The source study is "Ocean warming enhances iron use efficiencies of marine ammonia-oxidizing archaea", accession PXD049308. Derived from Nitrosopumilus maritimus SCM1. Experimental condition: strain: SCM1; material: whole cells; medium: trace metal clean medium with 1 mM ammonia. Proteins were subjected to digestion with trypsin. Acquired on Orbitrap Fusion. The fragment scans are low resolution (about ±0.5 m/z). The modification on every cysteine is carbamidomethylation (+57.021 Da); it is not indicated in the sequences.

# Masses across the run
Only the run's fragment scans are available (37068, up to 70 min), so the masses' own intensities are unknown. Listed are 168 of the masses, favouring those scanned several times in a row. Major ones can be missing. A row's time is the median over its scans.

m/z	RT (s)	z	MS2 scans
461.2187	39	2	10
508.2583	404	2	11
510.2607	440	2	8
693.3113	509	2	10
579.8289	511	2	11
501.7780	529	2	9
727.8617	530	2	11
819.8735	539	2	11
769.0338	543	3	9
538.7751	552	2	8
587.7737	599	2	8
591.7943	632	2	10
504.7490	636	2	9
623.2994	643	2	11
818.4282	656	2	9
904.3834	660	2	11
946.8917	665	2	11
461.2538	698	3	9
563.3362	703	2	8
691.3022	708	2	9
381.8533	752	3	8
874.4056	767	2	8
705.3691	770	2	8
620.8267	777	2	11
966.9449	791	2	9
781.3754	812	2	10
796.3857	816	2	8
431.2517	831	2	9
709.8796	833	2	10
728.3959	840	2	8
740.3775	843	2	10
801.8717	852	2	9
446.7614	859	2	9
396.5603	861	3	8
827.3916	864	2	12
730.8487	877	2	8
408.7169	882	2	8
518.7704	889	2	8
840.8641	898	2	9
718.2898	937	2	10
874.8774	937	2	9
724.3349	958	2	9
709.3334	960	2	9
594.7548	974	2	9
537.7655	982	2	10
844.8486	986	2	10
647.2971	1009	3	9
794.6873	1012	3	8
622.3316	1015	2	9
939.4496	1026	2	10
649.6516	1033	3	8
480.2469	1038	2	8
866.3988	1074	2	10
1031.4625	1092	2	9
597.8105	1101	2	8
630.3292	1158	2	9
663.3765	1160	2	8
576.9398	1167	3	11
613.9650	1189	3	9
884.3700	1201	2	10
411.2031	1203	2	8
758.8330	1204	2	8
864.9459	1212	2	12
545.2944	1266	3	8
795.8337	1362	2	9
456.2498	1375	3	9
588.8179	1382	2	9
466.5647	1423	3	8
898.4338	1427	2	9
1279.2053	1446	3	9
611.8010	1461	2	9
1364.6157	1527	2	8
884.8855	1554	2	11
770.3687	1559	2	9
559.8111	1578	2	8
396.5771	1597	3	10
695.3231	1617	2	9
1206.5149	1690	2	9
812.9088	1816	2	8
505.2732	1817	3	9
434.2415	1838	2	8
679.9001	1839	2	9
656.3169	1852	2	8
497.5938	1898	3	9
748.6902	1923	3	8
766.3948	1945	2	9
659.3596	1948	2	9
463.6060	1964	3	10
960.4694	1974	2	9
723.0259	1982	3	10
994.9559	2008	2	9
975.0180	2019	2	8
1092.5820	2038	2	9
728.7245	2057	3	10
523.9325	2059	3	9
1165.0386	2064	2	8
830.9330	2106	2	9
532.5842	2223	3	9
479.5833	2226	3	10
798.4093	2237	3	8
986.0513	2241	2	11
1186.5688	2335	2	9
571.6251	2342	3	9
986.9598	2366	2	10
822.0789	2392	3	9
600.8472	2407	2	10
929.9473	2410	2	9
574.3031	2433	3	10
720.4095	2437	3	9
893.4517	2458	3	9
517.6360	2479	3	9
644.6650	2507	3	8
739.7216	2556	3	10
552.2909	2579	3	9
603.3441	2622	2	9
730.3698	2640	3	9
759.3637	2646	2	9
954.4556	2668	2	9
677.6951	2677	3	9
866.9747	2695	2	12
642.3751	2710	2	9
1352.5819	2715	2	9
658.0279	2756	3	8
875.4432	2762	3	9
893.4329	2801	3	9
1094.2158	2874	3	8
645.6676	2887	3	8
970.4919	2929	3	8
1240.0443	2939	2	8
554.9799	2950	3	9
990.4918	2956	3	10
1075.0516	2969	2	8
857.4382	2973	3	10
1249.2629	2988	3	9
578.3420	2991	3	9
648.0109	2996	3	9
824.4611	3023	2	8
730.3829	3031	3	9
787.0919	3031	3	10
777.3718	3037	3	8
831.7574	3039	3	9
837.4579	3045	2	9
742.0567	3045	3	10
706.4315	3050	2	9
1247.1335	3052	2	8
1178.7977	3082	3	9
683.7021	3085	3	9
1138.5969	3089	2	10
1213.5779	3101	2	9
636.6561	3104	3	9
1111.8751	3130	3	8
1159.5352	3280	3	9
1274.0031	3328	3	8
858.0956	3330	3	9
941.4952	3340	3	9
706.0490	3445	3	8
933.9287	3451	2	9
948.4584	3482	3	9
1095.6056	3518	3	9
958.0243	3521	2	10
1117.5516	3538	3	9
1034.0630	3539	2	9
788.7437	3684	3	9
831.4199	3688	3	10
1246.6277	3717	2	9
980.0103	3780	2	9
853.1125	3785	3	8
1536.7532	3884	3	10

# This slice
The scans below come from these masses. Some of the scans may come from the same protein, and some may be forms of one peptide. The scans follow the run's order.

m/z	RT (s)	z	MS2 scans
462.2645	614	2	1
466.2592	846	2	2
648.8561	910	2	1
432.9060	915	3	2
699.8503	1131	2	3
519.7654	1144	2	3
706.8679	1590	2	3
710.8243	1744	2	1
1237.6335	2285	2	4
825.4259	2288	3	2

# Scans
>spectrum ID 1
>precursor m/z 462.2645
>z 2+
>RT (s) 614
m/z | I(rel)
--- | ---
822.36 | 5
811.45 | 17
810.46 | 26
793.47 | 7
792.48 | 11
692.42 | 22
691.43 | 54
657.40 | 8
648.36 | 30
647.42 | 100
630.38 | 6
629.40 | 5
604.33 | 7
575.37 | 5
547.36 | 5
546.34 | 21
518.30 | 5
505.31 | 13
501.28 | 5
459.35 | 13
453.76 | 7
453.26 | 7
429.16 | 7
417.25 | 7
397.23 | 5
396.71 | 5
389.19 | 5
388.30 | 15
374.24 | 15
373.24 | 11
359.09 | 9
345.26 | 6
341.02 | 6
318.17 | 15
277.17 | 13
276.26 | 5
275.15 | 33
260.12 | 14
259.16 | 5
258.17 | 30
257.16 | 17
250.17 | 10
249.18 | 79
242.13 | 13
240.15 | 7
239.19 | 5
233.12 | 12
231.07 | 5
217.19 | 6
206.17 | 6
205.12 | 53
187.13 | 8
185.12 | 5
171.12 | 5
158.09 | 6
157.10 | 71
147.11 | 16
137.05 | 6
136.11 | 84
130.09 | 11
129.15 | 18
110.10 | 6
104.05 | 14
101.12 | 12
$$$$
Matches:
1) LYTSALQK, 99%
Protein: DNA topoisomerase 1 (Nmar_1322, A9A2H9)
Peak assignments: 147.11 [y_1] | 275.15 [y_2] | 388.30 [y_3] | 459.35 [y_4] | 546.34 [y_5] | 647.42 [y_6] | 810.46 [y_7] | 277.17 [b_2] | 129.15 [y_1-H2O] | 257.16 [y_2-H2O] | 258.17 [y_2-NH3] | 629.40 [y_6-H2O] | 630.38 [y_6-NH3] | 792.48 [y_7-H2O] | 518.30 [b_5-H2O] | 249.18 [a_2] | 453.26 [p-H2O^2] | 136.11 [immonium Y] | 389.19 [y_3 isotope] | 547.36 [y_5 isotope] | 648.36 [y_6 isotope] | 811.45 [y_7 isotope]

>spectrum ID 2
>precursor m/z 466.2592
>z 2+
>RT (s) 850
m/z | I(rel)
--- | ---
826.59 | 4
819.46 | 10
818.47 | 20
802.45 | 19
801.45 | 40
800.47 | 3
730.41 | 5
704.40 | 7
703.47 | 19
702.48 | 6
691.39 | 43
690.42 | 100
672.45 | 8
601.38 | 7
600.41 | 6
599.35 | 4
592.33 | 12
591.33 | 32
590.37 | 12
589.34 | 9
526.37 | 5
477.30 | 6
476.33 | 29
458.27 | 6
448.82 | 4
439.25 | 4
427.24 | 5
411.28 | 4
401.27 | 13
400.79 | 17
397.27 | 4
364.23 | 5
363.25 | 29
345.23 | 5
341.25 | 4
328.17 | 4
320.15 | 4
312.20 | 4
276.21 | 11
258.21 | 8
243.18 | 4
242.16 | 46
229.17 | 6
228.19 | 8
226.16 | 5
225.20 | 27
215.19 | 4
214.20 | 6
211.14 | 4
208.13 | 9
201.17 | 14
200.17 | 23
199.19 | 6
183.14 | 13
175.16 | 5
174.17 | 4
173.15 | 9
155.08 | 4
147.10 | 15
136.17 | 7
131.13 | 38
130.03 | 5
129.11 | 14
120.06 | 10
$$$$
Matches:
1) LQVDLSEK, 99%
Protein: DNA topoisomerase 1 (Nmar_1322, A9A2H9)
Peak assignments: 147.10 [y_1] | 276.21 [y_2] | 363.25 [y_3] | 476.33 [y_4] | 591.33 [y_5] | 690.42 [y_6] | 818.47 [y_7] | 242.16 [b_2] | 341.25 [b_3] | 129.11 [y_1-H2O] | 258.21 [y_2-H2O] | 345.23 [y_3-H2O] | 458.27 [y_4-H2O] | 672.45 [y_6-H2O] | 800.47 [y_7-H2O] | 801.45 [y_7-NH3] | 400.79 [y_7-H2O^2] | 225.20 [b_2-NH3] | 439.25 [b_4-NH3] | 214.20 [a_2] | 364.23 [y_3 isotope] | 477.30 [y_4 isotope] | 592.33 [y_5 isotope] | 691.39 [y_6 isotope] | 802.45 [y_7-NH3 isotope] | 819.46 [y_7 isotope]

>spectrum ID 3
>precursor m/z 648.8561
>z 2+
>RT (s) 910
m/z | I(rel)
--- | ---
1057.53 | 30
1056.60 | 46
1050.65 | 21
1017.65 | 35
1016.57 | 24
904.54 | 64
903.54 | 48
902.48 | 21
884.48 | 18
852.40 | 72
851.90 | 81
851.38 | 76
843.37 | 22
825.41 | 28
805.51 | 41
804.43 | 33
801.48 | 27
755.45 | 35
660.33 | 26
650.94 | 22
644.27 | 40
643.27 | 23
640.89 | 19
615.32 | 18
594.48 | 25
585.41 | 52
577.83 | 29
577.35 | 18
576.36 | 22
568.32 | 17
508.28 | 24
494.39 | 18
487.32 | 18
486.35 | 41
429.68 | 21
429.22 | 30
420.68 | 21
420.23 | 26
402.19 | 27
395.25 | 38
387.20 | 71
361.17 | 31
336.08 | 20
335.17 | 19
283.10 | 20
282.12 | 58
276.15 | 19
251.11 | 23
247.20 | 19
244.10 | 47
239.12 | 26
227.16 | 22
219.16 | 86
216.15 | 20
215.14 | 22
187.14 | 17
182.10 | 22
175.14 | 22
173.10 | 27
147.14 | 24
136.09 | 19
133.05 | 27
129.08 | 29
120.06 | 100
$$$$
Matches:
1) SGHIVNLSSVAGR, 90%
Protein: Short-chain dehydrogenase/reductase SDR (Nmar_1786, A9A3Y2)
Peak assignments: 175.14 [y_1] | 402.19 [y_4] | 576.36 [y_6] | 902.48 [y_9] | 508.28 [y_10^2] | 282.12 [b_3] | 395.25 [b_4] | 494.39 [b_5] | 361.17 [b_7^2] | 215.14 [y_2-NH3] | 884.48 [y_9-H2O]

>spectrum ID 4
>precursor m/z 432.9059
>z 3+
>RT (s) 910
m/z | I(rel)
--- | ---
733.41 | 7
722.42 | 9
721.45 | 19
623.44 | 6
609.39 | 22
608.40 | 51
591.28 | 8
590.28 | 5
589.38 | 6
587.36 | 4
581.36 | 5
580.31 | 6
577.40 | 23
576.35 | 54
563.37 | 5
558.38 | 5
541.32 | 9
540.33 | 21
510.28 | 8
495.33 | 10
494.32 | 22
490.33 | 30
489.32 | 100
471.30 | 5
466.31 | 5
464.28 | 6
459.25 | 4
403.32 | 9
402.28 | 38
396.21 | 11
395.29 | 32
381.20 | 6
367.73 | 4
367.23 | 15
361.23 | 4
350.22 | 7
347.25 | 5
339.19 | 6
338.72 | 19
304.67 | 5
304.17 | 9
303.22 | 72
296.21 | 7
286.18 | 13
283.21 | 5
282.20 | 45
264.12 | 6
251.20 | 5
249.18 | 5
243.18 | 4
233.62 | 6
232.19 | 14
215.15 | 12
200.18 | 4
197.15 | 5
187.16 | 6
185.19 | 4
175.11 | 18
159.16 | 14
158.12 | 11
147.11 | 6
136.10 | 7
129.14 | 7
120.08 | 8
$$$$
The same neutral mass as scan 3, at another charge and at about the same time. Recurring here: scan 3's b_3, b_4, b_5, b_7^2, y_1, y_4 and y_6.
Matches:
1) SGHIVNLSSVAGR, 99%
Protein: Short-chain dehydrogenase/reductase SDR (Nmar_1786, A9A3Y2)
Peak assignments: 175.11 [y_1] | 232.19 [y_2] | 303.22 [y_3] | 402.28 [y_4] | 489.32 [y_5] | 576.35 [y_6] | 282.20 [b_3] | 395.29 [b_4] | 494.32 [b_5] | 608.40 [b_6] | 304.67 [b_6^2] | 721.45 [b_7] | 361.23 [b_7^2] | 158.12 [y_1-NH3] | 215.15 [y_2-NH3] | 286.18 [y_3-NH3] | 471.30 [y_5-H2O] | 558.38 [y_6-H2O] | 264.12 [b_3-H2O] | 367.23 [a_4] | 396.21 [b_4 isotope] | 403.32 [y_4 isotope] | 490.33 [y_5 isotope] | 577.40 [y_6 isotope] | 609.39 [b_6 isotope] | 722.42 [b_7 isotope]

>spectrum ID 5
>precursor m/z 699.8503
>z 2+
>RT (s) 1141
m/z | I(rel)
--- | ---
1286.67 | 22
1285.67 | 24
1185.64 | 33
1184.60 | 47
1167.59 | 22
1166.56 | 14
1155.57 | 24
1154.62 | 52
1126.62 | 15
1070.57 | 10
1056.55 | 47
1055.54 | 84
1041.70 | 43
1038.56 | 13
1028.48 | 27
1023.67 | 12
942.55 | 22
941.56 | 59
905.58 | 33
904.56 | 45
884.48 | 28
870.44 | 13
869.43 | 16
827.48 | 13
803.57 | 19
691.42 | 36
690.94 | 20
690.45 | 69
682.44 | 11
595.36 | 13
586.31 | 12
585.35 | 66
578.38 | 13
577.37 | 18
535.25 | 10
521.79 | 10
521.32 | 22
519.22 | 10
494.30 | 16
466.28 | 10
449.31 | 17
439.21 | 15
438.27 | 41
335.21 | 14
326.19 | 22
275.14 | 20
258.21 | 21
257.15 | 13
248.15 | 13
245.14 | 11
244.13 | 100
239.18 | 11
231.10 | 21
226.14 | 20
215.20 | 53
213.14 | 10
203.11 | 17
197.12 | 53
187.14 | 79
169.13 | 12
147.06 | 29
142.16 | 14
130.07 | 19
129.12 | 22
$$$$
Matches:
1) ITENGGEIFYQK, 99%
Protein: Short-chain dehydrogenase/reductase SDR (Nmar_1786, A9A3Y2)
Peak assignments: 147.06 [y_1] | 275.14 [y_2] | 438.27 [y_3] | 585.35 [y_4] | 827.48 [y_6] | 884.48 [y_7] | 941.56 [y_8] | 1055.54 [y_9] | 1184.60 [y_10] | 1285.67 [y_11] | 215.20 [b_2] | 129.12 [y_1-H2O] | 257.15 [y_2-H2O] | 258.21 [y_2-NH3] | 1038.56 [y_9-NH3] | 1166.56 [y_10-H2O] | 1167.59 [y_10-NH3] | 197.12 [b_2-H2O] | 326.19 [b_3-H2O] | 187.14 [a_2] | 690.45 [p-H2O^2] | 439.21 [y_3 isotope] | 586.31 [y_4 isotope] | 942.55 [y_8 isotope] | 1056.55 [y_9 isotope] | 1185.64 [y_10 isotope] | 1286.67 [y_11 isotope]

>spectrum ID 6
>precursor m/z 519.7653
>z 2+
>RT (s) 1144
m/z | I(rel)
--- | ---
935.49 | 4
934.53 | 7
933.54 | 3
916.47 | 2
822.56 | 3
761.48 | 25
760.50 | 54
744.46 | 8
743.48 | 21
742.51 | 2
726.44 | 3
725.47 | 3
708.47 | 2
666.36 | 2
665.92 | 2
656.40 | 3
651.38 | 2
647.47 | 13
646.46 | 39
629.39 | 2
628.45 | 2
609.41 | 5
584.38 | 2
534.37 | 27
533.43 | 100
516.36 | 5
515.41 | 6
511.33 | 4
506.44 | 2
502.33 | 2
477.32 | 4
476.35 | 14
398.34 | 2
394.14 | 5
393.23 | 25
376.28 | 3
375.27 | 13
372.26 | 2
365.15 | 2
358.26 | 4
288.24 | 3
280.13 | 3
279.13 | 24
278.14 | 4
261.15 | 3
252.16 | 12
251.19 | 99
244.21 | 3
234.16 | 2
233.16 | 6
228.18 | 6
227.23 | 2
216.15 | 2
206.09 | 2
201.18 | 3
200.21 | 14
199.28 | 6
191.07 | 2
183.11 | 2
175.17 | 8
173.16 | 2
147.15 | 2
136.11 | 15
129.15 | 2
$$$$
Matches:
1) DYNLGTSLR, 99%
Protein: DNA topoisomerase 1 (Nmar_1322, A9A2H9)
Peak assignments: 175.17 [y_1] | 288.24 [y_2] | 375.27 [y_3] | 476.35 [y_4] | 533.43 [y_5] | 646.46 [y_6] | 760.50 [y_7] | 279.13 [b_2] | 393.23 [b_3] | 358.26 [y_3-NH3] | 515.41 [y_5-H2O] | 628.45 [y_6-H2O] | 742.51 [y_7-H2O] | 743.48 [y_7-NH3] | 261.15 [b_2-H2O] | 251.19 [a_2] | 365.15 [a_3] | 136.11 [immonium Y] | 394.14 [b_3 isotope] | 477.32 [y_4 isotope] | 534.37 [y_5 isotope] | 647.47 [y_6 isotope] | 744.46 [y_7-NH3 isotope] | 761.48 [y_7 isotope]

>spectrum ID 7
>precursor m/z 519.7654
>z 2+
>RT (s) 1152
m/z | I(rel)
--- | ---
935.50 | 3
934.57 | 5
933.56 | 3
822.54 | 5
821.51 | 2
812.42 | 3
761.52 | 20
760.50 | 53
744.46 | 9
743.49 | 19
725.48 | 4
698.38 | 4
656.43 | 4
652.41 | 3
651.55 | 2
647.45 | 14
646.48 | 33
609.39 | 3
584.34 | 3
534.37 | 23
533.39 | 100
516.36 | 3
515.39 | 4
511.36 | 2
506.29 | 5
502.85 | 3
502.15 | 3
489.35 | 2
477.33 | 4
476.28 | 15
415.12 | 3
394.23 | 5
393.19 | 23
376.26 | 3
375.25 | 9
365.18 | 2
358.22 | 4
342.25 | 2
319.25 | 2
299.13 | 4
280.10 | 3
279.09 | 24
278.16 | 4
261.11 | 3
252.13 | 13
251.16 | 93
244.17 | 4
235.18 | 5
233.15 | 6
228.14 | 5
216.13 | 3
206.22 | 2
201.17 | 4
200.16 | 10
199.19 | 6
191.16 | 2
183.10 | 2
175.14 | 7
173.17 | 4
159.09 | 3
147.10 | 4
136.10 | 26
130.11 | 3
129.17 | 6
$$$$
The same precursor as scan 6 and at about the same time. Recurring here: scan 6's b_2, b_3, y_1, y_3, y_4, y_5, y_6 and y_7.
Matches:
1) DYNLGTSLR, 99%
Protein: DNA topoisomerase 1 (Nmar_1322, A9A2H9)
Peak assignments: 175.14 [y_1] | 375.25 [y_3] | 476.28 [y_4] | 533.39 [y_5] | 646.48 [y_6] | 760.50 [y_7] | 279.09 [b_2] | 393.19 [b_3] | 506.29 [b_4] | 358.22 [y_3-NH3] | 515.39 [y_5-H2O] | 743.49 [y_7-NH3] | 261.11 [b_2-H2O] | 251.16 [a_2] | 365.18 [a_3] | 136.10 [immonium Y] | 394.23 [b_3 isotope] | 477.33 [y_4 isotope] | 534.37 [y_5 isotope] | 647.45 [y_6 isotope] | 744.46 [y_7-NH3 isotope] | 761.52 [y_7 isotope]

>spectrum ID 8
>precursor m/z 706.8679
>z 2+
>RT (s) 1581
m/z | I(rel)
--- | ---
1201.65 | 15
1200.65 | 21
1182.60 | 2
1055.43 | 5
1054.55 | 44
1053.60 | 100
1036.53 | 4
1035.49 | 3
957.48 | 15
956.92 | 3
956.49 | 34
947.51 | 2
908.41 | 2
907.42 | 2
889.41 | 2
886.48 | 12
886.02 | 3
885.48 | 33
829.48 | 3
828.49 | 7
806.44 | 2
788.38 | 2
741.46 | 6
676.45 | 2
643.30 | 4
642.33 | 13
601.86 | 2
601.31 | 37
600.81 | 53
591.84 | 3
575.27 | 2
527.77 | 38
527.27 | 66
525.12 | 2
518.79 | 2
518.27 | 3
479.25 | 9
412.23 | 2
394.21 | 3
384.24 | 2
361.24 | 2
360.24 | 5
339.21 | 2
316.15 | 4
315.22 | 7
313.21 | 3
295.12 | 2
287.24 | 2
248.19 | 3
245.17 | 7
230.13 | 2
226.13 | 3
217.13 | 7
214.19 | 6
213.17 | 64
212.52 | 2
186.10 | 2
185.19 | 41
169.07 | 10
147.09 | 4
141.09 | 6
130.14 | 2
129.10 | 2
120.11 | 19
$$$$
Matches:
1) IVFPAGSVYCATK, 99%
Protein: Short-chain dehydrogenase/reductase SDR (Nmar_1786, A9A3Y2)
Peak assignments: 147.09 [y_1] | 248.19 [y_2] | 479.25 [y_4] | 642.33 [y_5] | 741.46 [y_6] | 828.49 [y_7] | 885.48 [y_8] | 956.49 [y_9] | 1053.60 [y_10] | 527.27 [y_10^2] | 1200.65 [y_11] | 600.81 [y_11^2] | 213.17 [b_2] | 360.24 [b_3] | 129.10 [y_1-H2O] | 1035.49 [y_10-H2O] | 1036.53 [y_10-NH3] | 1182.60 [y_11-H2O] | 185.19 [a_2] | 120.11 [immonium F] | 643.30 [y_5 isotope] | 829.48 [y_7 isotope] | 1054.55 [y_10 isotope] | 1201.65 [y_11 isotope]

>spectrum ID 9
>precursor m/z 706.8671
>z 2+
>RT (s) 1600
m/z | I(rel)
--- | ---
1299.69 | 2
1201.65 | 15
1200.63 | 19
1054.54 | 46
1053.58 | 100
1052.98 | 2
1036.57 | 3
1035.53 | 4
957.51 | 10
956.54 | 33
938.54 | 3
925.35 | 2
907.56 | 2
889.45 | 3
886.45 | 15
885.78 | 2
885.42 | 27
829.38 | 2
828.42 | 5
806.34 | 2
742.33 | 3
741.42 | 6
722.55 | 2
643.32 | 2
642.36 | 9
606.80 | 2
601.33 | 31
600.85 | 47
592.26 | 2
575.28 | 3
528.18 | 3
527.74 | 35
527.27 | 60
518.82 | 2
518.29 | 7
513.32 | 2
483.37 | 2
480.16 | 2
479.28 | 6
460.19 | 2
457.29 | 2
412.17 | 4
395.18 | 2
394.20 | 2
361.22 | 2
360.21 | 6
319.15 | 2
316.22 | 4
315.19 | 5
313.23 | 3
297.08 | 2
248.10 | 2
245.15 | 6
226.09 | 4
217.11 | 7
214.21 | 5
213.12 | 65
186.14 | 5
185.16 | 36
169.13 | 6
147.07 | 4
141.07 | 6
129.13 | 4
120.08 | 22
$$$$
Same precursor as scan 8 and at about the same time. Shared peaks include that scan's y_6, y_7, y_8, y_9, y_10, y_10^2, y_11 and y_11^2.
Matches:
1) IVFPAGSVYCATK, 99%
Protein: Short-chain dehydrogenase/reductase SDR (Nmar_1786, A9A3Y2)
Peak assignments: 147.07 [y_1] | 248.10 [y_2] | 479.28 [y_4] | 642.36 [y_5] | 741.42 [y_6] | 828.42 [y_7] | 885.42 [y_8] | 956.54 [y_9] | 1053.58 [y_10] | 527.27 [y_10^2] | 1200.63 [y_11] | 600.85 [y_11^2] | 1299.69 [y_12] | 213.12 [b_2] | 360.21 [b_3] | 457.29 [b_4] | 129.13 [y_1-H2O] | 938.54 [y_9-H2O] | 1035.53 [y_10-H2O] | 185.16 [a_2] | 120.08 [immonium F] | 361.22 [b_3 isotope] | 480.16 [y_4 isotope] | 643.32 [y_5 isotope] | 742.33 [y_6 isotope] | 829.38 [y_7 isotope] | 957.51 [y_9 isotope] | 1054.54 [y_10 isotope] | 1201.65 [y_11 isotope]

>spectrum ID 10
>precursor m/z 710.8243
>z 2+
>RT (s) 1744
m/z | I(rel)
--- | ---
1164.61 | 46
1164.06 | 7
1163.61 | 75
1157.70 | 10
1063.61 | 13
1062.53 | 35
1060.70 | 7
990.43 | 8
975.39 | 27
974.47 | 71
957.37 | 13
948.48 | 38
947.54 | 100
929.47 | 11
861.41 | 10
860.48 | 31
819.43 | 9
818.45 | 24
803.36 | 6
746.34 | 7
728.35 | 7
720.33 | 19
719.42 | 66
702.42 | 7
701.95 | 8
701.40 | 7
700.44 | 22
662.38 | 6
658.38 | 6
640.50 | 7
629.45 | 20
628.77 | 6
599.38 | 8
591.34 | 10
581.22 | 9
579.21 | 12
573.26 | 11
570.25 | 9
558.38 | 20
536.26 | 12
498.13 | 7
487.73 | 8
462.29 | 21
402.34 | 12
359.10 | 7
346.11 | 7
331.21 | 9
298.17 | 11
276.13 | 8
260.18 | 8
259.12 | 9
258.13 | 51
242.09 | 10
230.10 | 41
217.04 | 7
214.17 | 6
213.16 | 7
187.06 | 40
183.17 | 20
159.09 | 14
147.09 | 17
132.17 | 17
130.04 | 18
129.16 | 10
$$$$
Matches:
1) AWTDEVGAEWEK, 99%
Protein: DNA topoisomerase 1 (Nmar_1322, A9A2H9)
Peak assignments: 147.09 [y_1] | 276.13 [y_2] | 462.29 [y_3] | 591.34 [y_4] | 662.38 [y_5] | 719.42 [y_6] | 818.45 [y_7] | 947.54 [y_8] | 1062.53 [y_9] | 1163.61 [y_10] | 258.13 [b_2] | 359.10 [b_3] | 129.16 [y_1-H2O] | 929.47 [y_8-H2O] | 230.10 [a_2] | 331.21 [a_3] | 573.26 [y_4-H2O or y_10-H2O^2] | 701.95 [p-H2O^2] | 159.09 [immonium W] | 720.33 [y_6 isotope] | 819.43 [y_7 isotope] | 948.48 [y_8 isotope] | 1063.61 [y_9 isotope]

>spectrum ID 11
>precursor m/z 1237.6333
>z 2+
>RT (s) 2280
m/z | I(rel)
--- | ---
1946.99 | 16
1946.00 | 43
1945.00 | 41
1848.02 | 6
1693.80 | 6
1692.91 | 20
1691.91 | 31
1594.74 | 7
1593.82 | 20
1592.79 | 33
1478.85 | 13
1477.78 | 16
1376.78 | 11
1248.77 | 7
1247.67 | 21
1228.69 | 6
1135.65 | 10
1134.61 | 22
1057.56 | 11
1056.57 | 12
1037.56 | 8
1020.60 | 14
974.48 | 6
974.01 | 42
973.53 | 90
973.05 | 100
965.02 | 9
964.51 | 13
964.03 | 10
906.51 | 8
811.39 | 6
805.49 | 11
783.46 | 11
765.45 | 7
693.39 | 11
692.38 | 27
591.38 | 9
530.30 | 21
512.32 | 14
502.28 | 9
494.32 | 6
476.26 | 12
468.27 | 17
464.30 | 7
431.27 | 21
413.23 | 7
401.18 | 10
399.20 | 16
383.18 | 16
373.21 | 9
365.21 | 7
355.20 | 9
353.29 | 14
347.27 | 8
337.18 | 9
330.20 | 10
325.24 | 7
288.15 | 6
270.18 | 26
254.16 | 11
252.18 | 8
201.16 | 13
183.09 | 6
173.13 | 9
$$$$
Matches:
1) VTSIEPGVVDTELNNTITDESLK, 99%
Protein: Short-chain dehydrogenase/reductase SDR (Nmar_1786, A9A3Y2)
Peak assignments: 347.27 [y_3] | 476.26 [y_4] | 591.38 [y_5] | 692.38 [y_6] | 805.49 [y_7] | 906.51 [y_8] | 1020.60 [y_9] | 1134.61 [y_10] | 1247.67 [y_11] | 1376.78 [y_12] | 1477.78 [y_13] | 1592.79 [y_14] | 1691.91 [y_15] | 1848.02 [y_17] | 1945.00 [y_18] | 973.05 [y_18^2] | 1037.56 [y_19^2] | 201.16 [b_2] | 288.15 [b_3] | 401.18 [b_4] | 530.30 [b_5] | 783.46 [b_8] | 330.20 [y_3-NH3] | 964.03 [y_18-H2O^2] | 183.09 [b_2-H2O] | 270.18 [b_3-H2O] | 383.18 [b_4-H2O] | 512.32 [b_5-H2O] | 765.45 [b_8-H2O] | 173.13 [a_2] | 373.21 [a_4] | 502.28 [a_5] | 1228.69 [p-H2O^2] | 693.39 [y_6 isotope] | 1135.65 [y_10 isotope] | 1248.77 [y_11 isotope] | 1478.85 [y_13 isotope] | 1593.82 [y_14 isotope] | 1692.91 [y_15 isotope] | 1946.00 [y_18 isotope]

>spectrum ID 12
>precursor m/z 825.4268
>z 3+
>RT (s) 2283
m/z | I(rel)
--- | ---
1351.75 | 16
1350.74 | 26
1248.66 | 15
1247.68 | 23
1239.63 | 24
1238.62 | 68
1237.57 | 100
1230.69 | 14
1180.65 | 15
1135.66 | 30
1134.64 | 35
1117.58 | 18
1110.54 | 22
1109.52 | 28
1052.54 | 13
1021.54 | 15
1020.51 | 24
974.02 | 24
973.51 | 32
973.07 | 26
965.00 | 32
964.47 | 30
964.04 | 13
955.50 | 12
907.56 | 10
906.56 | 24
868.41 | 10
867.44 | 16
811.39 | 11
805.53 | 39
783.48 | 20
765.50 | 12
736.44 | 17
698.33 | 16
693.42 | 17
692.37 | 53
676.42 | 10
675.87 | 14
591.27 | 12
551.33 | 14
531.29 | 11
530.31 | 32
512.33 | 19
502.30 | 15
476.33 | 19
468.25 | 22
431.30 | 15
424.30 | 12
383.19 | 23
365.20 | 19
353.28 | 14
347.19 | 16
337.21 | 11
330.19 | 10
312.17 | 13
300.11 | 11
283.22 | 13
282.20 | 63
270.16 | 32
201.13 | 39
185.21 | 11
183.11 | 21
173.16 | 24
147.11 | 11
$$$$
Same neutral mass as scan 11, at another charge and at about the same time. The peaks in common include scan 11's y_5, y_6, y_7, y_8, y_9, y_10, y_11 and y_18^2.
Matches:
1) VTSIEPGVVDTELNNTITDESLK, 99%
Protein: Short-chain dehydrogenase/reductase SDR (Nmar_1786, A9A3Y2)
Peak assignments: 147.11 [y_1] | 347.19 [y_3] | 476.33 [y_4] | 591.27 [y_5] | 692.37 [y_6] | 805.53 [y_7] | 906.56 [y_8] | 1020.51 [y_9] | 1134.64 [y_10] | 1247.68 [y_11] | 973.07 [y_18^2] | 201.13 [b_2] | 530.31 [b_5] | 783.48 [b_8] | 330.19 [y_3-NH3] | 1117.58 [y_10-NH3] | 1230.69 [y_11-NH3] | 964.04 [y_18-H2O^2] | 183.11 [b_2-H2O] | 270.16 [b_3-H2O] | 512.33 [b_5-H2O] | 765.50 [b_8-H2O] | 173.16 [a_2] | 502.30 [a_5] | 531.29 [b_5 isotope] | 693.42 [y_6 isotope] | 907.56 [y_8 isotope] | 1021.54 [y_9 isotope] | 1135.66 [y_10 isotope] | 1248.66 [y_11 isotope]

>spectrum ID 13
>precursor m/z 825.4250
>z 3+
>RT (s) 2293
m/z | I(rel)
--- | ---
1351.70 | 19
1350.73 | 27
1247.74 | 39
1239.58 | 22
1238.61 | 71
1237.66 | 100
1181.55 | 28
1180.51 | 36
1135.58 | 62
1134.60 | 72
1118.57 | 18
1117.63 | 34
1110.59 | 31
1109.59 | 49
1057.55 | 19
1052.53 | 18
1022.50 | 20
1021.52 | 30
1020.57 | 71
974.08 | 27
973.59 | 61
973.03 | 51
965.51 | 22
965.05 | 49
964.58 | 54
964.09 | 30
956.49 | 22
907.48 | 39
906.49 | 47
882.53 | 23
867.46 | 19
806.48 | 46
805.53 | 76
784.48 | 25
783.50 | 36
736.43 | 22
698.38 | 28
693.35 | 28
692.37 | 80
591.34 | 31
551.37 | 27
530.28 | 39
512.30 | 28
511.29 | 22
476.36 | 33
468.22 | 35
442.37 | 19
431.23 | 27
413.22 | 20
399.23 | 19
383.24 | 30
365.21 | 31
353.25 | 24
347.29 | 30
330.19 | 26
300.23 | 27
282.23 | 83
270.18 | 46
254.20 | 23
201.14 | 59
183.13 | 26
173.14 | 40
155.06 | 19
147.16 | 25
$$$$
Same neutral mass as scan 11, at another charge and at about the same time. Shared peaks include scan 11's y_5, y_6, y_7, y_8, y_9, y_10, y_11 and y_18^2.
Matches:
1) VTSIEPGVVDTELNNTITDESLK, 99%
Protein: Short-chain dehydrogenase/reductase SDR (Nmar_1786, A9A3Y2)
Peak assignments: 147.16 [y_1] | 347.29 [y_3] | 476.36 [y_4] | 591.34 [y_5] | 692.37 [y_6] | 805.53 [y_7] | 906.49 [y_8] | 1020.57 [y_9] | 1134.60 [y_10] | 1247.74 [y_11] | 973.03 [y_18^2] | 201.14 [b_2] | 530.28 [b_5] | 783.50 [b_8] | 882.53 [b_9] | 330.19 [y_3-NH3] | 964.09 [y_18-H2O^2] | 183.13 [b_2-H2O] | 270.18 [b_3-H2O] | 383.24 [b_4-H2O] | 512.30 [b_5-H2O] | 173.14 [a_2] | 693.35 [y_6 isotope] | 806.48 [y_7 isotope] | 1021.52 [y_9 isotope] | 1135.58 [y_10 isotope]

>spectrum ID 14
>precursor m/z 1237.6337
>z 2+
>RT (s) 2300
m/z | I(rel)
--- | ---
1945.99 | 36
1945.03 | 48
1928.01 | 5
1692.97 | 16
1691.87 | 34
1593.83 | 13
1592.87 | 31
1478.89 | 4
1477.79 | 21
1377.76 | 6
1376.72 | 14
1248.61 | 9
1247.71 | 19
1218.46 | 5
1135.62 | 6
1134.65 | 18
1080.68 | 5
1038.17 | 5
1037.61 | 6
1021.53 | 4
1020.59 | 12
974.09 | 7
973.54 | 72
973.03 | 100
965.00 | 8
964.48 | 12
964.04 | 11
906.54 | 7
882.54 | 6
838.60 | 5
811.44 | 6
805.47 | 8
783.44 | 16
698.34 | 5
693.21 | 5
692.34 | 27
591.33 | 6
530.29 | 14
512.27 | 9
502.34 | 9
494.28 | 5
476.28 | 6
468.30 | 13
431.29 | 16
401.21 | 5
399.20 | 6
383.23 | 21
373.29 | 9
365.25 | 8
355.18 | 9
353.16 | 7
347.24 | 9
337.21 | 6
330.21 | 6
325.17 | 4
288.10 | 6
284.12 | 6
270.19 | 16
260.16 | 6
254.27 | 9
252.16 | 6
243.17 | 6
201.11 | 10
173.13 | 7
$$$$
Same neutral mass as scan 13, in a different charge state and at about the same time. Recurring here: that scan's y_5, y_6, y_7, y_8, y_9, y_10, y_11 and y_18^2.
Matches:
1) VTSIEPGVVDTELNNTITDESLK, 99%
Protein: Short-chain dehydrogenase/reductase SDR (Nmar_1786, A9A3Y2)
Peak assignments: 347.24 [y_3] | 476.28 [y_4] | 591.33 [y_5] | 692.34 [y_6] | 805.47 [y_7] | 906.54 [y_8] | 1020.59 [y_9] | 1134.65 [y_10] | 1247.71 [y_11] | 1376.72 [y_12] | 1477.79 [y_13] | 1592.87 [y_14] | 1691.87 [y_15] | 1945.03 [y_18] | 973.03 [y_18^2] | 1037.61 [y_19^2] | 201.11 [b_2] | 288.10 [b_3] | 401.21 [b_4] | 530.29 [b_5] | 783.44 [b_8] | 882.54 [b_9] | 243.17 [y_2-NH3] | 330.21 [y_3-NH3] | 1928.01 [y_18-NH3] | 964.04 [y_18-H2O^2] | 270.19 [b_3-H2O] | 383.23 [b_4-H2O] | 512.27 [b_5-H2O] | 1080.68 [b_11-H2O] | 173.13 [a_2] | 373.29 [a_4] | 502.34 [a_5] | 693.21 [y_6 isotope] | 1021.53 [y_9 isotope] | 1135.62 [y_10 isotope] | 1248.61 [y_11 isotope] | 1377.76 [y_12 isotope] | 1478.89 [y_13 isotope] | 1593.83 [y_14 isotope] | 1692.97 [y_15 isotope] | 1945.99 [y_18 isotope]

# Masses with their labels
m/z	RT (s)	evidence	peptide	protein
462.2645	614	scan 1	LYTSALQK	DNA topoisomerase 1 (A9A2H9)
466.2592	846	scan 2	LQVDLSEK	DNA topoisomerase 1 (A9A2H9)
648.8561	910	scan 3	SGHIVNLSSVAGR	Short-chain dehydrogenase/reductase SDR (A9A3Y2)
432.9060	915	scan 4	SGHIVNLSSVAGR	Short-chain dehydrogenase/reductase SDR (A9A3Y2)
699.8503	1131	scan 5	ITENGGEIFYQK	Short-chain dehydrogenase/reductase SDR (A9A3Y2)
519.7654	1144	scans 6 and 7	DYNLGTSLR	DNA topoisomerase 1 (A9A2H9)
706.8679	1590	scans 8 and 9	IVFPAGSVYCATK	Short-chain dehydrogenase/reductase SDR (A9A3Y2)
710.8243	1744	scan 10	AWTDEVGAEWEK	DNA topoisomerase 1 (A9A2H9)
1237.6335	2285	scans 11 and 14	VTSIEPGVVDTELNNTITDESLK	Short-chain dehydrogenase/reductase SDR (A9A3Y2)
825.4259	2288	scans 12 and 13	VTSIEPGVVDTELNNTITDESLK	Short-chain dehydrogenase/reductase SDR (A9A3Y2)

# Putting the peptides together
- Scans 1, 2, 6, 7 and 10: 4 peptides of DNA topoisomerase 1 (Nmar_1322, A9A2H9). These scans cover residues 488-495, 498-506 and 516-535 of its 551 residues.
- Scans 3, 4, 5, 8, 9, 11, 12, 13 and 14: 4 peptides of Short-chain dehydrogenase/reductase SDR (Nmar_1786, A9A3Y2). These scans cover residues 48-59, 132-157 and 179-201 of its 246 residues.